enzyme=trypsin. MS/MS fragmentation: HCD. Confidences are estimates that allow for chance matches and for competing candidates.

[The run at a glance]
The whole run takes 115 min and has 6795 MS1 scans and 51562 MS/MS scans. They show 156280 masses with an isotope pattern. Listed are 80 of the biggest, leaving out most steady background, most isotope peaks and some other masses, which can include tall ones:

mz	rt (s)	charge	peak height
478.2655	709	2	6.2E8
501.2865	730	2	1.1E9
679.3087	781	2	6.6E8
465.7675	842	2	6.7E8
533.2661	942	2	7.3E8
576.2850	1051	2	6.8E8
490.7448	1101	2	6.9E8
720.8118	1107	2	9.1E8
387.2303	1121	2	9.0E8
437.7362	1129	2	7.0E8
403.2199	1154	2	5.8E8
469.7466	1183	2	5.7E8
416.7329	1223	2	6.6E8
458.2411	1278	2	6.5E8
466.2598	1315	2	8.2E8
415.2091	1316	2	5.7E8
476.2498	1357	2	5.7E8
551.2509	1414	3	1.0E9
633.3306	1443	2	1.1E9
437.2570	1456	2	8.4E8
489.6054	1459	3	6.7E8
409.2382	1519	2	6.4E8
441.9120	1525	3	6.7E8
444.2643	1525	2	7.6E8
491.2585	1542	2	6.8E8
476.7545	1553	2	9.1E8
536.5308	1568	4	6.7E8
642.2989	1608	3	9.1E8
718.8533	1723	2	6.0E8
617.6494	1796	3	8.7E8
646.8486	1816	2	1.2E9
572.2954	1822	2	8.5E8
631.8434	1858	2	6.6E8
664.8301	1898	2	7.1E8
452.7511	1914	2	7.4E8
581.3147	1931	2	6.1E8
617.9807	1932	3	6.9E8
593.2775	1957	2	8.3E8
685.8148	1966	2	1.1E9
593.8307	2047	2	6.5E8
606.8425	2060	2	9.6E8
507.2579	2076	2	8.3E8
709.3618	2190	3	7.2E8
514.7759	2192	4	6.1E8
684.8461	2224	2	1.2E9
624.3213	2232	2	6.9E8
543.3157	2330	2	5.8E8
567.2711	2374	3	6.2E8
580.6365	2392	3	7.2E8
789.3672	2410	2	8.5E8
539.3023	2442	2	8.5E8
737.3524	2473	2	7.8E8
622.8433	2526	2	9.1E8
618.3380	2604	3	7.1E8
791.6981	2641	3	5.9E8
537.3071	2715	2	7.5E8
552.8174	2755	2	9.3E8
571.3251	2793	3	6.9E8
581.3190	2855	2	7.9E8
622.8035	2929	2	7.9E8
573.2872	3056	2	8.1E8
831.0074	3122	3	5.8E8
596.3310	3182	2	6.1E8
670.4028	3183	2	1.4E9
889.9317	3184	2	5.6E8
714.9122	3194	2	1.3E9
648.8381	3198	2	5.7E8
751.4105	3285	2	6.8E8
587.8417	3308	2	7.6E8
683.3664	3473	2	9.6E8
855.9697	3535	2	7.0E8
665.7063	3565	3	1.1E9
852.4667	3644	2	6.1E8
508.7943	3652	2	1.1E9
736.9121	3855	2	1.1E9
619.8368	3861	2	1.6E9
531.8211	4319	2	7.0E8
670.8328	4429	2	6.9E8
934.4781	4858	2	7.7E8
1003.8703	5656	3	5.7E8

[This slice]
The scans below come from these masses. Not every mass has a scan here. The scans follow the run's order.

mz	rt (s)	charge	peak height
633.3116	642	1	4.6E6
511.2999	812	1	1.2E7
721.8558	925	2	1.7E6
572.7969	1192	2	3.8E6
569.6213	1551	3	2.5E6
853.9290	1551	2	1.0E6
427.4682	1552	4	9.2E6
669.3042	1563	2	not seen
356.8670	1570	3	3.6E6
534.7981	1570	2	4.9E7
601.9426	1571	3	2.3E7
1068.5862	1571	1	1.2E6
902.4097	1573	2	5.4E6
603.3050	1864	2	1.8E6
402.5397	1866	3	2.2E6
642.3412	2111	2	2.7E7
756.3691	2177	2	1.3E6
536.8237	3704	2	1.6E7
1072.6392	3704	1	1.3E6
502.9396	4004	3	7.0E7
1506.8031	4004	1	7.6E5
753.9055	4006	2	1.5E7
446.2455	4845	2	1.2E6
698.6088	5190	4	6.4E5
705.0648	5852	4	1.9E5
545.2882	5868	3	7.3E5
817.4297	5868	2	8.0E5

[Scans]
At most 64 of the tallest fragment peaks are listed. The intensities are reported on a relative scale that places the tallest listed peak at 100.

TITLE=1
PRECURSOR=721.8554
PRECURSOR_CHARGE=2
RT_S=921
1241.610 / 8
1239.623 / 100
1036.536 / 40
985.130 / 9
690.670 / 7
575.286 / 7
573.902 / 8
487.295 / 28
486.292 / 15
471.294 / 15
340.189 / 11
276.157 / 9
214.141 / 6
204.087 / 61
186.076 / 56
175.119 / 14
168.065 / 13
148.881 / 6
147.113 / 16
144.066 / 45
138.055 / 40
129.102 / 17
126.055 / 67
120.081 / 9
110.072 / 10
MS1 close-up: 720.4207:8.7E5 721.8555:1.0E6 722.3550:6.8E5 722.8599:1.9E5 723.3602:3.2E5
Sequence: no confident match

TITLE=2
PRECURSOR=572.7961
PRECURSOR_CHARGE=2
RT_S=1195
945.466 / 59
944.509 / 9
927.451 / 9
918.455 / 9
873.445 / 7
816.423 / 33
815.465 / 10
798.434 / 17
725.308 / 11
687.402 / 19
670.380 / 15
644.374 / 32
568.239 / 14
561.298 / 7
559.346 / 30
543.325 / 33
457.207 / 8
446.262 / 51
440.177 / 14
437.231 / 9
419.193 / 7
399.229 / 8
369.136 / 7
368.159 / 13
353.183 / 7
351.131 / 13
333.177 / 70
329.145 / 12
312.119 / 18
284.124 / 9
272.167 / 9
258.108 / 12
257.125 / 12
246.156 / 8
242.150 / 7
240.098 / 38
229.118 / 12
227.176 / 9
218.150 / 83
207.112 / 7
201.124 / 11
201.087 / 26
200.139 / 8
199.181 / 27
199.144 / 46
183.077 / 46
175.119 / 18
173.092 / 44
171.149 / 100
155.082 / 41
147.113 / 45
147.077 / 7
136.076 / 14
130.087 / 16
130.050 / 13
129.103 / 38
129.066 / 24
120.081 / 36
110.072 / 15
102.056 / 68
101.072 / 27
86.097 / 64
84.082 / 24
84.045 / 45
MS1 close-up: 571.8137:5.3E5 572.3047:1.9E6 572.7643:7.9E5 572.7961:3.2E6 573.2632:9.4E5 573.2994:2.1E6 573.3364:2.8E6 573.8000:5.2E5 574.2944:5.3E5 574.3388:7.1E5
Sequence: EAEQQIIDAK, 99%
Assignments: Imm-E-H2O at 84.045, Imm-K-NH3 at 84.082, Imm-L/I at 86.097, Imm-Q at 101.072, a1 at 102.056, y1-H2O at 129.103, y1-NH3 at 130.087, y1 at 147.113, a2 at 173.092, b2-H2O at 183.077, internal-II-CO at 199.181, y2-H2O at 200.139, b2 at 201.087, y2-NH3 at 201.124, y2 at 218.150, internal-II at 227.176, internal-ID at 229.118, internal-EQ-H2O at 240.098, internal-QI at 242.150, internal-QQ at 257.125, internal-EQ at 258.108, b3-H2O at 312.119, internal-AEQ at 329.145, y3 at 333.177, y7-H2O(2+) at 399.229, b4-H2O at 440.177, y4 at 446.262, internal-AEQQ at 457.207, y5 at 559.346, b5-H2O at 568.239, y6-NH3 at 670.380, y6 at 687.402, y7-NH3 at 798.434, y7 at 815.465, b8 at 927.451, y8 at 944.509

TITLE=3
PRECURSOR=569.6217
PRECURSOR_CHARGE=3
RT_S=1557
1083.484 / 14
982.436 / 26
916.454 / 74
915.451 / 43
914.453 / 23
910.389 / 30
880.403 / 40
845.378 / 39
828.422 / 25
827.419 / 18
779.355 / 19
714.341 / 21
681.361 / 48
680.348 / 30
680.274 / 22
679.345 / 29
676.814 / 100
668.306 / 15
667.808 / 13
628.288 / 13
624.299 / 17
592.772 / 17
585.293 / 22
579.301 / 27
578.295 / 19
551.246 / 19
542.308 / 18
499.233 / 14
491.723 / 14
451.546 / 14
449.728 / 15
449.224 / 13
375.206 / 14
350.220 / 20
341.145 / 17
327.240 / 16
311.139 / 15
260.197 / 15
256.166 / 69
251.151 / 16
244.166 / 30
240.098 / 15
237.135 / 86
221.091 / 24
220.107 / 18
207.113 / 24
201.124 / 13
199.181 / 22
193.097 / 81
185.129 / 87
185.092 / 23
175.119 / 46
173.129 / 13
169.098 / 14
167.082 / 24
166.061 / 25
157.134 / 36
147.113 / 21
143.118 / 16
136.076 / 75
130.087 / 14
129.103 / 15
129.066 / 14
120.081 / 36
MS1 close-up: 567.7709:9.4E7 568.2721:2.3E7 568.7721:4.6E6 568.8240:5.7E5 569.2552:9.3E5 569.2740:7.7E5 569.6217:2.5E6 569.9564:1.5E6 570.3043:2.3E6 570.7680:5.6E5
Sequence: LAAVPATTHMEHLC[+57.0215]R, 99%
Assignments: a2 at 157.134, y1 at 175.119, b2 at 185.129, b3 at 256.166, y7(2+) at 491.723, y4 at 585.293, y9(2+) at 592.772, y10(2+) at 628.288, y11-H2O(2+) at 667.808, y11-NH3(2+) at 668.306, y11(2+) at 676.814, y5 at 714.341, y6 at 845.378, y7 at 982.436, y8 at 1083.484

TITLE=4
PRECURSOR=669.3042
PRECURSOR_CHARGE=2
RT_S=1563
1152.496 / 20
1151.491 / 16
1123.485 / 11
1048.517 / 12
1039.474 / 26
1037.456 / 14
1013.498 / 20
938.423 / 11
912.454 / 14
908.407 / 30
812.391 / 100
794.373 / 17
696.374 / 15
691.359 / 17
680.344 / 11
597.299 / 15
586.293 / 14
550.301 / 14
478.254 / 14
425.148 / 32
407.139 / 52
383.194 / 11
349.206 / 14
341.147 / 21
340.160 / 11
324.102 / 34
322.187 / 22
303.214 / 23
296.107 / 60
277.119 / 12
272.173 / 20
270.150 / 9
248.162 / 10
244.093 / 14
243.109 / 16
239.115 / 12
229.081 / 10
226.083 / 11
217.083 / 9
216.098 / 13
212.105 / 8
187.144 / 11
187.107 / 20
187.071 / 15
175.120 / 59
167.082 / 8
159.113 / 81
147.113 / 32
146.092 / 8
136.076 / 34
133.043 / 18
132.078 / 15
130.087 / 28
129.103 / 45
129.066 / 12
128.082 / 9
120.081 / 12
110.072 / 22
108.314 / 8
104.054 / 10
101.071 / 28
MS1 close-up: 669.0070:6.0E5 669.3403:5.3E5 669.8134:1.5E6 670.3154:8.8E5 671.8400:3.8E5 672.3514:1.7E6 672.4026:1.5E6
Sequence: SVNENDEEVFR, 99%
Assignments: Imm-F at 120.081, a2 at 159.113, y1 at 175.120, b2 at 187.107, y2 at 322.187, y4 at 550.301, y6 at 794.373, y7 at 908.407, y8 at 1037.456, y9 at 1151.491, y9+i at 1152.496

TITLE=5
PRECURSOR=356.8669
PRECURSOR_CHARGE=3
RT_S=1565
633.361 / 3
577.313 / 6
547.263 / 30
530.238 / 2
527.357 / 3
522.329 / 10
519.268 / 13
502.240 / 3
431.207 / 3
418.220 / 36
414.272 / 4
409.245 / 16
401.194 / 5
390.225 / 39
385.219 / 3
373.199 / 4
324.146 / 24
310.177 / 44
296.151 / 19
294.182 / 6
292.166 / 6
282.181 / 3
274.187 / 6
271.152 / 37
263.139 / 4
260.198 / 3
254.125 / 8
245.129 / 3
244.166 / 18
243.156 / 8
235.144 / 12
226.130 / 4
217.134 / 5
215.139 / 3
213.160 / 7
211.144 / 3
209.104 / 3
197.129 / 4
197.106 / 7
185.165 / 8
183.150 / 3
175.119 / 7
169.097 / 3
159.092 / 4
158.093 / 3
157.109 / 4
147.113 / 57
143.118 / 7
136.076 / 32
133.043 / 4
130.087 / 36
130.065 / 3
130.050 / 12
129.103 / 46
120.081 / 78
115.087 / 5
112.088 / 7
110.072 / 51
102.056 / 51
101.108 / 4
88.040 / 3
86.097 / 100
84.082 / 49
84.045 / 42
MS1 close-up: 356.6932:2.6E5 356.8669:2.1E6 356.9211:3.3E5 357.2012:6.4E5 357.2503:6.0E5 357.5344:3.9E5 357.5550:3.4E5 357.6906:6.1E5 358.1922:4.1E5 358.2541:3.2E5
Sequence: RNFEIVYK, 99%
Assignments: Imm-E-H2O at 84.045, Imm-K-NH3 at 84.082, Imm-L/I at 86.097, Imm-K at 101.108, Imm-E at 102.056, Imm-R-NH3 at 112.088, Imm-F at 120.081, y1-H2O at 129.103, y1-NH3 at 130.087, Imm-Y at 136.076, y1 at 147.113, internal-IV-CO at 185.165, internal-IV at 213.160, internal-VY-CO at 235.144, a2 at 243.156, b2-NH3 at 254.125, internal-VY at 263.139, b2 at 271.152, y2-H2O at 292.166, y2 at 310.177, a3 at 390.225, b3-NH3 at 401.194, y3 at 409.245, b3 at 418.220, a4 at 519.268, y4 at 522.329, b4-NH3 at 530.238, b4 at 547.263, y5-H2O at 633.361

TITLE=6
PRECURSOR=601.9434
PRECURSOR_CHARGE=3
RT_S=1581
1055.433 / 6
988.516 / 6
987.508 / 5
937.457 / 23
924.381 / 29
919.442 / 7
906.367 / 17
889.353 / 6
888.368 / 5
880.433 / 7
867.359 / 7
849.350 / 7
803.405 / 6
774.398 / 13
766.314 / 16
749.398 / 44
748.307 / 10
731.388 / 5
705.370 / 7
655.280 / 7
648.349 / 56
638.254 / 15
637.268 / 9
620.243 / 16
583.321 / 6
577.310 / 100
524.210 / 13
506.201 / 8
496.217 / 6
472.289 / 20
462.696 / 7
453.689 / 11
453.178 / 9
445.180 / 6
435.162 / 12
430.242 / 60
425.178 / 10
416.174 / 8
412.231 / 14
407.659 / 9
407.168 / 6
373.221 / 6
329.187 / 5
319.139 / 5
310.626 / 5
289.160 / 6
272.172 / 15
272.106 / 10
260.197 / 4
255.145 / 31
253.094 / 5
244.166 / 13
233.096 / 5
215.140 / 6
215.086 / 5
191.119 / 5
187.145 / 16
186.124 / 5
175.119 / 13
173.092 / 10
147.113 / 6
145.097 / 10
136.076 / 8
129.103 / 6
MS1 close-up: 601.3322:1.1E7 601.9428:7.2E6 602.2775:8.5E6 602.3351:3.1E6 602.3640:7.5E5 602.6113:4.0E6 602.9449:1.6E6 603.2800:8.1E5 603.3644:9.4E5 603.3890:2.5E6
Sequence: EADHANQTGMTAFGTPR, 99%
Assignments: a2 at 173.092, y1 at 175.119, internal-MT-H2O at 215.086, internal-MT at 233.096, internal-DH at 253.094, y2-NH3 at 255.145, y2 at 272.172, y5(2+) at 289.160, b6-H2O(2+) at 310.626, y3 at 373.221, y4-H2O at 412.231, b8-H2O(2+) at 425.178, y4 at 430.242, b4-H2O at 435.162, b4 at 453.178, b9-H2O(2+) at 453.689, b9(2+) at 462.696, a5 at 496.217, b5-H2O at 506.201, b5 at 524.210, y5 at 577.310, b6-H2O at 620.243, b6 at 638.254, y6 at 648.349, y7-H2O at 731.388, b7-H2O at 748.307, y7 at 749.398, b7 at 766.314, b8-H2O at 849.350, b8 at 867.359, y8 at 880.433, b9-H2O at 906.367, y9-H2O at 919.442, b9 at 924.381, y9 at 937.457, b10 at 1055.433

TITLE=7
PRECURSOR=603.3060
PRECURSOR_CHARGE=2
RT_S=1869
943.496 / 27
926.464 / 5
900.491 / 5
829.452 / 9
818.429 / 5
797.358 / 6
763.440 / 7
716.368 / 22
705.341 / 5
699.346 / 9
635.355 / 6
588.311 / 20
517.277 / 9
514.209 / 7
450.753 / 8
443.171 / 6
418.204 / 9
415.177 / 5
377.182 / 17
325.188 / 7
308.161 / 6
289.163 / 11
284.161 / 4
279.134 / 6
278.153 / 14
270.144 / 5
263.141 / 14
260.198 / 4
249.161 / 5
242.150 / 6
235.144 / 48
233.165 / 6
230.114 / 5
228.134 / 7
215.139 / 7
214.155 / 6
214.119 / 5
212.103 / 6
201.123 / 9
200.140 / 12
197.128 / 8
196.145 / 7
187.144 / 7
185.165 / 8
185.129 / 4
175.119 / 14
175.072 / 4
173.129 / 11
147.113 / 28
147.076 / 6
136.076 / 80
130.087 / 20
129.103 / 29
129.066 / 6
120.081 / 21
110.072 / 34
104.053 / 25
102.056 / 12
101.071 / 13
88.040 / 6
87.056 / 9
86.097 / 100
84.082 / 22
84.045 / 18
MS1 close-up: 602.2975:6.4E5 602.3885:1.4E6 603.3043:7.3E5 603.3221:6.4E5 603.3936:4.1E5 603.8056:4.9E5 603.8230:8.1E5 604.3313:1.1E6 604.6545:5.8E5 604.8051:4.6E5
Sequence: SSMHALTSIMK, 99%
Assignments: Imm-K-NH3 at 84.082, Imm-L/I at 86.097, Imm-M at 104.053, Imm-H at 110.072, y1-H2O at 129.103, y1-NH3 at 130.087, a2 at 147.076, y1 at 147.113, b2 at 175.072, y2 at 278.153, a4 at 415.177, b4 at 443.171, y8(2+) at 450.753, b5 at 514.209, y7 at 763.440, b8-H2O at 797.358, y8 at 900.491

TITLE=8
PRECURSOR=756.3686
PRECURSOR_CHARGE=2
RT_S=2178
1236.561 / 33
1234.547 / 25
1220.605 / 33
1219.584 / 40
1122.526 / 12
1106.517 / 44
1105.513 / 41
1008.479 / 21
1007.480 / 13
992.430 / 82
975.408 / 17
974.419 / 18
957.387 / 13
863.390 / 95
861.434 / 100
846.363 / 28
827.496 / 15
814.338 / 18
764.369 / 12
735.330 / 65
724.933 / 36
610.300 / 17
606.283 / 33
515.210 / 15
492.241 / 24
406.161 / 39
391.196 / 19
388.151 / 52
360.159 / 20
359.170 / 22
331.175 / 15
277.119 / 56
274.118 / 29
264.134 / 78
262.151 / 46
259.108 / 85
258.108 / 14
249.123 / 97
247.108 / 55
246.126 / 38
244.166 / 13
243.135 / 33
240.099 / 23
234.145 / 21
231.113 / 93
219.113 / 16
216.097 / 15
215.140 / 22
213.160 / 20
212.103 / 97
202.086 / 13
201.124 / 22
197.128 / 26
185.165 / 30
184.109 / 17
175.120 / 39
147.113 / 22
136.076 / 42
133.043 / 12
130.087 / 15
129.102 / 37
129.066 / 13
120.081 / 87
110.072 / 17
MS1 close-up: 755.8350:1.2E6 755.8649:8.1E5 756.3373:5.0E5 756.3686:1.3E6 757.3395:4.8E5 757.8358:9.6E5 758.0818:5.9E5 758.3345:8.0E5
Sequence: QYPNFPSSNEISK isolated at M+1, 99%
Assignments: Imm-F at 120.081, y1-H2O at 129.102, y1-NH3 at 130.087, Imm-Y at 136.076, y1 at 147.113, y2 at 234.145, a2 at 264.134, b2-H2O at 274.118, internal-PNF at 359.170, internal-PSSNE at 515.210, y11(2+) at 610.300, y7 at 764.369, y8 at 861.434, y9 at 1008.479, y10-NH3 at 1105.513, y10-NH3+i at 1106.517, y10 at 1122.526, y11 at 1219.584

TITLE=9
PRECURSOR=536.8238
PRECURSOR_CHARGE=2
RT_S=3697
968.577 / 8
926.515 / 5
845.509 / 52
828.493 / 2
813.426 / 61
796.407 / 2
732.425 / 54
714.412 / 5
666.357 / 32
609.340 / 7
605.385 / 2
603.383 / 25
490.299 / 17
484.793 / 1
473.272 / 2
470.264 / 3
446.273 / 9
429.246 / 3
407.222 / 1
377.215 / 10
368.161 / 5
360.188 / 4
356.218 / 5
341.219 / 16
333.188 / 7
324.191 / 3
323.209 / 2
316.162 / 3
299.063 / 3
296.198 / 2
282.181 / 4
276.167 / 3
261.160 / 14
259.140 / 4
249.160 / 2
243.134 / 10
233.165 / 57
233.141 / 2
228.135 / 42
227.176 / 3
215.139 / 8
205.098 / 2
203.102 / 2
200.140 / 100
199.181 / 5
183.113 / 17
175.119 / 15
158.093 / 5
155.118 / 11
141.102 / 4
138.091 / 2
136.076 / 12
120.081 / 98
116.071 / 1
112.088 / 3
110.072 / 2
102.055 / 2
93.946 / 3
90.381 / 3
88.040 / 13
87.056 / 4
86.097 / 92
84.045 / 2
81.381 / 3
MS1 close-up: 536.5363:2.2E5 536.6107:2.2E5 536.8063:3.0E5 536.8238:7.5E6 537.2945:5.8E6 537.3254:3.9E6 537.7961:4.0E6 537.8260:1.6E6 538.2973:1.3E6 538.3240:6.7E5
Sequence: NLIEILTTR, 99%
Assignments: Imm-E-H2O at 84.045, Imm-L/I at 86.097, a1 at 87.056, Imm-E at 102.055, Imm-R-NH3 at 112.088, y1-NH3 at 158.093, y1 at 175.119, internal-LI-CO at 199.181, a2 at 200.140, internal-TT at 203.102, internal-LT at 215.139, internal-LI at 227.176, b2 at 228.135, internal-IE at 243.134, y2-NH3 at 259.140, y2 at 276.167, b3-H2O at 323.209, b3-NH3 at 324.191, b3 at 341.219, internal-LIE at 356.218, y3-NH3 at 360.188, y3 at 377.215, b4 at 470.264, y4-NH3 at 473.272, y4 at 490.299, y5 at 603.383, y6-H2O at 714.412, y6 at 732.425, y7 at 845.509
Probably co-isolated: FLFGYLGTR, 2+, precursor 537.29. Ions: b2 at 261.160, y3 at 333.188, y4 at 446.273, y5 at 609.340, y6 at 666.357, y7 at 813.426, y8 at 926.515

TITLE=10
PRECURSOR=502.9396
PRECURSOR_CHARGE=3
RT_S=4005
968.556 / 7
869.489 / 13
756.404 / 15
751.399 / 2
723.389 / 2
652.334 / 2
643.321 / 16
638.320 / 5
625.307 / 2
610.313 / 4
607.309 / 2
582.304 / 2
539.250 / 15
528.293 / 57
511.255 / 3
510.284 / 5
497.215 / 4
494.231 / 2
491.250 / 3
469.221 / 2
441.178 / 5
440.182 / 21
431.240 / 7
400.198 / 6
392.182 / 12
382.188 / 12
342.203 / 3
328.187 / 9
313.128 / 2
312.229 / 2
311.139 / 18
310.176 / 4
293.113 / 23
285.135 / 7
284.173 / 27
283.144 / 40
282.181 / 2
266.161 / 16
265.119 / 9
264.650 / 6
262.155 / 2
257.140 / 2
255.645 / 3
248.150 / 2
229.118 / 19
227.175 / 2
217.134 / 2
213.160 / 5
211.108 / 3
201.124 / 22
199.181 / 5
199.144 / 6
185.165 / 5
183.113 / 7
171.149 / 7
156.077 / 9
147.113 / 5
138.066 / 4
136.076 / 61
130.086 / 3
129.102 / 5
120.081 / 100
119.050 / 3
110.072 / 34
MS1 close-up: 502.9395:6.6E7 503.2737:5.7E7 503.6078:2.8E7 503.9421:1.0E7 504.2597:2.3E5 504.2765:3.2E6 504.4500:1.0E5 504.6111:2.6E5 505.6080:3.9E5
Sequence: FYEVVLIDPFHK, 99%
Assignments: Imm-H at 110.072, Imm-F at 120.081, y1-H2O at 129.102, y1-NH3 at 130.086, Imm-Y at 136.076, y1 at 147.113, internal-VV-CO at 171.149, internal-VL-CO at 185.165, internal-VV at 199.144, internal-LI-CO at 199.181, internal-EV-CO at 201.124, internal-EV-H2O at 211.108, internal-VL at 213.160, internal-LI at 227.175, internal-EV at 229.118, internal-FH-CO at 257.140, y4(2+) at 264.650, internal-YE-CO at 265.119, y2-H2O at 266.161, a2 at 283.144, y2 at 284.173, internal-FH at 285.135, internal-YE at 293.113, internal-EVV-H2O at 310.176, b2 at 311.139, internal-VVL at 312.229, internal-EVV at 328.187, internal-LID at 342.203, internal-PFH at 382.188, internal-YEV at 392.182, y3 at 431.240, b3 at 440.182, internal-YEVV at 491.250, internal-DPFH at 497.215, y4-H2O at 510.284, a4 at 511.255, y4 at 528.293, b4 at 539.250, y5-H2O at 625.307, b5 at 638.320, y5 at 643.321, b6 at 751.399, y6 at 756.404, y7 at 869.489, y8 at 968.556

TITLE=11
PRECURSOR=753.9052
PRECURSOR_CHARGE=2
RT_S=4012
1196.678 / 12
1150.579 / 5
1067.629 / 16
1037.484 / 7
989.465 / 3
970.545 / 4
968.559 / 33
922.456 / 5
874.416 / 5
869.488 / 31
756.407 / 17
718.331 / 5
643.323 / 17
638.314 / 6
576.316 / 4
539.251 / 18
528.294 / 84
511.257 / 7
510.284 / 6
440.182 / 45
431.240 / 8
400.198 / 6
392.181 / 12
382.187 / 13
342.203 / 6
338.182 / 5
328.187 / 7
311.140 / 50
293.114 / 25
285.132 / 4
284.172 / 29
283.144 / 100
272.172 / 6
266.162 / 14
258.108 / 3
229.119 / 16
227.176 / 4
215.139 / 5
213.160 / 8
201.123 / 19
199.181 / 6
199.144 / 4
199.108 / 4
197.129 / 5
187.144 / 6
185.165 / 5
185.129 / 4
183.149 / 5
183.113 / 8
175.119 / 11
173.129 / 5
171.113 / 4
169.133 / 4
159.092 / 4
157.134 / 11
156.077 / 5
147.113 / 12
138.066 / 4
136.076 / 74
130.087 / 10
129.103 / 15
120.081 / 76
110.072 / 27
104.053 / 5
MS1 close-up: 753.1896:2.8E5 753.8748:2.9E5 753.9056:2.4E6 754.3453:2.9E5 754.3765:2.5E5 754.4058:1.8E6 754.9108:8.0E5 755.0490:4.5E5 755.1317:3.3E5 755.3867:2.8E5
Same neutral mass as scan 10, in a different charge state and at about the same time. Shared peaks include that scan's y1, y2, y3, y4, y5, y6, y7 and y8.
Sequence: FYEVVLIDPFHK, 99%
Assignments: Imm-H at 110.072, Imm-F at 120.081, y1-H2O at 129.103, y1-NH3 at 130.087, Imm-Y at 136.076, y1 at 147.113, internal-VL-CO at 185.165, internal-VV at 199.144, internal-LI-CO at 199.181, internal-EV-CO at 201.123, internal-VL at 213.160, internal-LI at 227.176, internal-EV at 229.119, y2-H2O at 266.162, a2 at 283.144, y2 at 284.172, internal-YE at 293.114, b2 at 311.140, internal-EVV at 328.187, internal-LID at 342.203, internal-PFH at 382.187, internal-YEV at 392.181, y3 at 431.240, b3 at 440.182, y4-H2O at 510.284, a4 at 511.257, y4 at 528.294, b4 at 539.251, b5 at 638.314, y5 at 643.323, y6 at 756.407, y7 at 869.488, y8 at 968.559, y9 at 1067.629, y10 at 1196.678

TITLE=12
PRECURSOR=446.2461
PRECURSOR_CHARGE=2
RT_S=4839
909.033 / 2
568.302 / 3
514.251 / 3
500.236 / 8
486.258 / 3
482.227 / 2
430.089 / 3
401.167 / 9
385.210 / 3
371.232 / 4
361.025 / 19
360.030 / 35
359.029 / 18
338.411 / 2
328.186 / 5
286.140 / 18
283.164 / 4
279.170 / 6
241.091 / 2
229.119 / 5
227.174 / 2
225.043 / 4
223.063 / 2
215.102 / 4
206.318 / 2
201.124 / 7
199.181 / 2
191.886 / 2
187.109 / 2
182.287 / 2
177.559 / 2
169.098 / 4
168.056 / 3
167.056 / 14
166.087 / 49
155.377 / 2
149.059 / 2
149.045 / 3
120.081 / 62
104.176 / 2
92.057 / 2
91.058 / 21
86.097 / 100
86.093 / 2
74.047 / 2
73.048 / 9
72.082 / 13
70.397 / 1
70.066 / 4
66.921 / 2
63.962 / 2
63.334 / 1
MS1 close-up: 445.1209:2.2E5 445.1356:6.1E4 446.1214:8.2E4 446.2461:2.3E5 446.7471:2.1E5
Sequence: VDIGDILF, 98%
Assignments: Imm-V at 72.082, Imm-L/I at 86.097, Imm-F at 120.081, y1 at 166.087, a2 at 187.109, internal-IL-CO at 199.181, internal-DI-CO at 201.124, b2 at 215.102, internal-IL at 227.174, internal-DI at 229.119, y2 at 279.170, internal-DIG at 286.140, b3 at 328.186, b4 at 385.210, internal-DIGD at 401.167, b5-H2O at 482.227, b5 at 500.236

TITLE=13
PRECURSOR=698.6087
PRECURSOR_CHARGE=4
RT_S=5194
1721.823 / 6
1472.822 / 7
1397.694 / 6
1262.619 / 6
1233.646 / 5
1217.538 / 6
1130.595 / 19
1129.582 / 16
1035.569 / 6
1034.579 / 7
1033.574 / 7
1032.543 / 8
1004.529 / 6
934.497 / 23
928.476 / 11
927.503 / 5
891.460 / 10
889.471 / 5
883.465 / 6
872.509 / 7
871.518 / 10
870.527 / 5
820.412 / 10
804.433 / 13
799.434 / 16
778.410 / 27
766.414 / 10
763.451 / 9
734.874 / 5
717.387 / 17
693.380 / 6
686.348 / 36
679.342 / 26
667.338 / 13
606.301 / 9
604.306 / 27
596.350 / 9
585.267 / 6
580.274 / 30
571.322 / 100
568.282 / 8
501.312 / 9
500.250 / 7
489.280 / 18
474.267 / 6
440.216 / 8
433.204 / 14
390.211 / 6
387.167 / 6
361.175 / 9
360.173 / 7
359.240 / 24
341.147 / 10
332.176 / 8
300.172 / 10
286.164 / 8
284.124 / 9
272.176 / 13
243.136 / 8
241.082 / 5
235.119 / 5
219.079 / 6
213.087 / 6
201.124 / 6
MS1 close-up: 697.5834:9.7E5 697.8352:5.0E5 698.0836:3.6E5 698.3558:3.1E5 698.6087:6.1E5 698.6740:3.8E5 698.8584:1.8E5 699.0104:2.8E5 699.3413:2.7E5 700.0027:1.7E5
Sequence: IWEAVLPHLETLEAMEELDPDALR isolated at M+1, 90%
Assignments: a2 at 272.176, internal-PDA at 284.124, y5(2+) at 286.164, b2 at 300.172, y3 at 359.240, internal-WEA at 387.167, y4 at 474.267, b4 at 500.250, y5 at 571.322, y6 at 686.348, b13(2+) at 766.414, y7 at 799.434, y8 at 928.476

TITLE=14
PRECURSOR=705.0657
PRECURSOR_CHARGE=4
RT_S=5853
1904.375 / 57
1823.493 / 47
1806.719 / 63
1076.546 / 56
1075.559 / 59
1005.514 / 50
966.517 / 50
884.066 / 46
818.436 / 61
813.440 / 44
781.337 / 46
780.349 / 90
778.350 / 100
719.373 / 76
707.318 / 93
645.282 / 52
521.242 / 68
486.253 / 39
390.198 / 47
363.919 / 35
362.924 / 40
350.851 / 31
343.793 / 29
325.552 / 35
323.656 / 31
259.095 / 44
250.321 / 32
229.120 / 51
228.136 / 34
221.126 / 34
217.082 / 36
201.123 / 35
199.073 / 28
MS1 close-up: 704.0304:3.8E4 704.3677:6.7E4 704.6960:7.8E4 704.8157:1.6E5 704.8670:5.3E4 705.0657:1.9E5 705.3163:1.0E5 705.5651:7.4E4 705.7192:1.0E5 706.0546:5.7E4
Sequence: LDESEAFQAFLGDVEEEEAWMNEK isolated at M+1, 90%
Assignments: a2 at 201.123, b2 at 229.120, y3 at 390.198, y4 at 521.242, b6 at 645.282, y5 at 707.318, y6 at 778.350

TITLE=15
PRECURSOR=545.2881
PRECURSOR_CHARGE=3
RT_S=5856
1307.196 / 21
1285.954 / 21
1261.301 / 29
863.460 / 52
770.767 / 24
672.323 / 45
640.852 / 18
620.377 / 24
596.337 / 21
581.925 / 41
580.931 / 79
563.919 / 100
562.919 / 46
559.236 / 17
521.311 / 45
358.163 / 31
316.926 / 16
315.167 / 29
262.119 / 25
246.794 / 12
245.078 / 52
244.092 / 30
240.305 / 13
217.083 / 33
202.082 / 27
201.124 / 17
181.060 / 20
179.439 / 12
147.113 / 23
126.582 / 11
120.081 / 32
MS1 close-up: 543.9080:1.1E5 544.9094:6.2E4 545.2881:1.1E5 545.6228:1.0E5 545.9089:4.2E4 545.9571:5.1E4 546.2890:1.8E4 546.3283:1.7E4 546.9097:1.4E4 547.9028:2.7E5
Sequence: DELSNLVNEVFNLK, 99%
Assignments: Imm-F at 120.081, y1 at 147.113, a2 at 217.083, b2 at 245.078, internal-LSN at 315.167, b3 at 358.163, y4 at 521.311, b5 at 559.236, y5 at 620.377, b6 at 672.323, y7 at 863.460

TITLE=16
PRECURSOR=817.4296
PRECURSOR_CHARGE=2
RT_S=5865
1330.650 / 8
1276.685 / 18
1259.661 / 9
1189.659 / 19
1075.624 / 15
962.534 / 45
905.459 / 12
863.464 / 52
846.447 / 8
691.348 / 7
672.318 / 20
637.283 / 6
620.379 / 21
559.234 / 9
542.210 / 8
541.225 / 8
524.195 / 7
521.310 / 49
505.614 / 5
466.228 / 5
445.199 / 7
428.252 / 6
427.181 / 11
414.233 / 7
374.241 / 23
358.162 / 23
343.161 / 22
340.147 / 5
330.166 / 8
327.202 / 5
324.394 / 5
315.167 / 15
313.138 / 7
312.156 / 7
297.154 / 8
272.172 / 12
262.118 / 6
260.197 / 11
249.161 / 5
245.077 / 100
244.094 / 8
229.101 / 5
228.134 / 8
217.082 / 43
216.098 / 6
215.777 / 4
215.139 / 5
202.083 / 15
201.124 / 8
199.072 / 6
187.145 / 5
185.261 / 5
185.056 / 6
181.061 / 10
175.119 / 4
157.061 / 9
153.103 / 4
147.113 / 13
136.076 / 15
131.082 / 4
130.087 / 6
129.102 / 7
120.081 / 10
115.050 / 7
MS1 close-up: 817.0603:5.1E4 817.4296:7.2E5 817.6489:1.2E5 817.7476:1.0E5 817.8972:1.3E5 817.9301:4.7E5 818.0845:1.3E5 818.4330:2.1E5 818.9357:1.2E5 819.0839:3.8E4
The same neutral mass as scan 15, at another charge and at about the same time. The peaks in common include that scan's b2, b3, b5, b6, y1, y4, y5 and y7.
Sequence: DELSNLVNEVFNLK, 99%
Assignments: Imm-F at 120.081, y1-H2O at 129.102, y1-NH3 at 130.087, y1 at 147.113, internal-LS at 201.124, internal-SN at 202.083, internal-NE-CO at 216.098, a2 at 217.082, internal-NL at 228.134, internal-NE at 244.094, b2 at 245.077, y2 at 260.197, internal-FN at 262.118, internal-LSN-H2O at 297.154, internal-LSN at 315.167, internal-NLV at 327.202, a3 at 330.166, b3-H2O at 340.147, internal-VNE at 343.161, b3 at 358.162, y3 at 374.241, internal-SNLV at 414.233, b4-H2O at 427.181, internal-LSNL at 428.252, b4 at 445.199, y4 at 521.310, b5-H2O at 541.225, b5-NH3 at 542.210, b5 at 559.234, y5 at 620.379, b6 at 672.318, y7-NH3 at 846.447, y7 at 863.464, y8 at 962.534, y9 at 1075.624, y10 at 1189.659, y11-NH3 at 1259.661, y11 at 1276.685

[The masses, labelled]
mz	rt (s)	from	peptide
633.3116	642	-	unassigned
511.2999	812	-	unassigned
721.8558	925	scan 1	unassigned
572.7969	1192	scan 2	EAEQQIIDAK
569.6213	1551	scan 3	LAAVPATTHMEHLC[+57.0215]R
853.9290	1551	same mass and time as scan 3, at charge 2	LAAVPATTHMEHLC[+57.0215]R
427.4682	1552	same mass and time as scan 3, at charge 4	LAAVPATTHMEHLC[+57.0215]R
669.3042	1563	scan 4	SVNENDEEVFR
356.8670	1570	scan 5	RNFEIVYK
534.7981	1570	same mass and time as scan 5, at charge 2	RNFEIVYK
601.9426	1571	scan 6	EADHANQTGMTAFGTPR
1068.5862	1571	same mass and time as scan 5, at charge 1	RNFEIVYK
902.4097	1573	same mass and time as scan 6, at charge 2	EADHANQTGMTAFGTPR
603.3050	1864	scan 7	SSMHALTSIMK
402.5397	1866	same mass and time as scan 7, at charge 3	SSMHALTSIMK
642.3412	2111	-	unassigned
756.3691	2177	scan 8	QYPNFPSSNEISK isolated at M+1
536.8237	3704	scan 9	NLIEILTTR
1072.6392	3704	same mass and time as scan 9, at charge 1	NLIEILTTR
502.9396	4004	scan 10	FYEVVLIDPFHK
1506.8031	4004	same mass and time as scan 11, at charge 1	FYEVVLIDPFHK
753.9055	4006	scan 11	FYEVVLIDPFHK
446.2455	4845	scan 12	VDIGDILF
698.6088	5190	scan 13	IWEAVLPHLETLEAMEELDPDALR isolated at M+1
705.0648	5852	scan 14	LDESEAFQAFLGDVEEEEAWMNEK isolated at M+1
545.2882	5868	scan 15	DELSNLVNEVFNLK
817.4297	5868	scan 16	DELSNLVNEVFNLK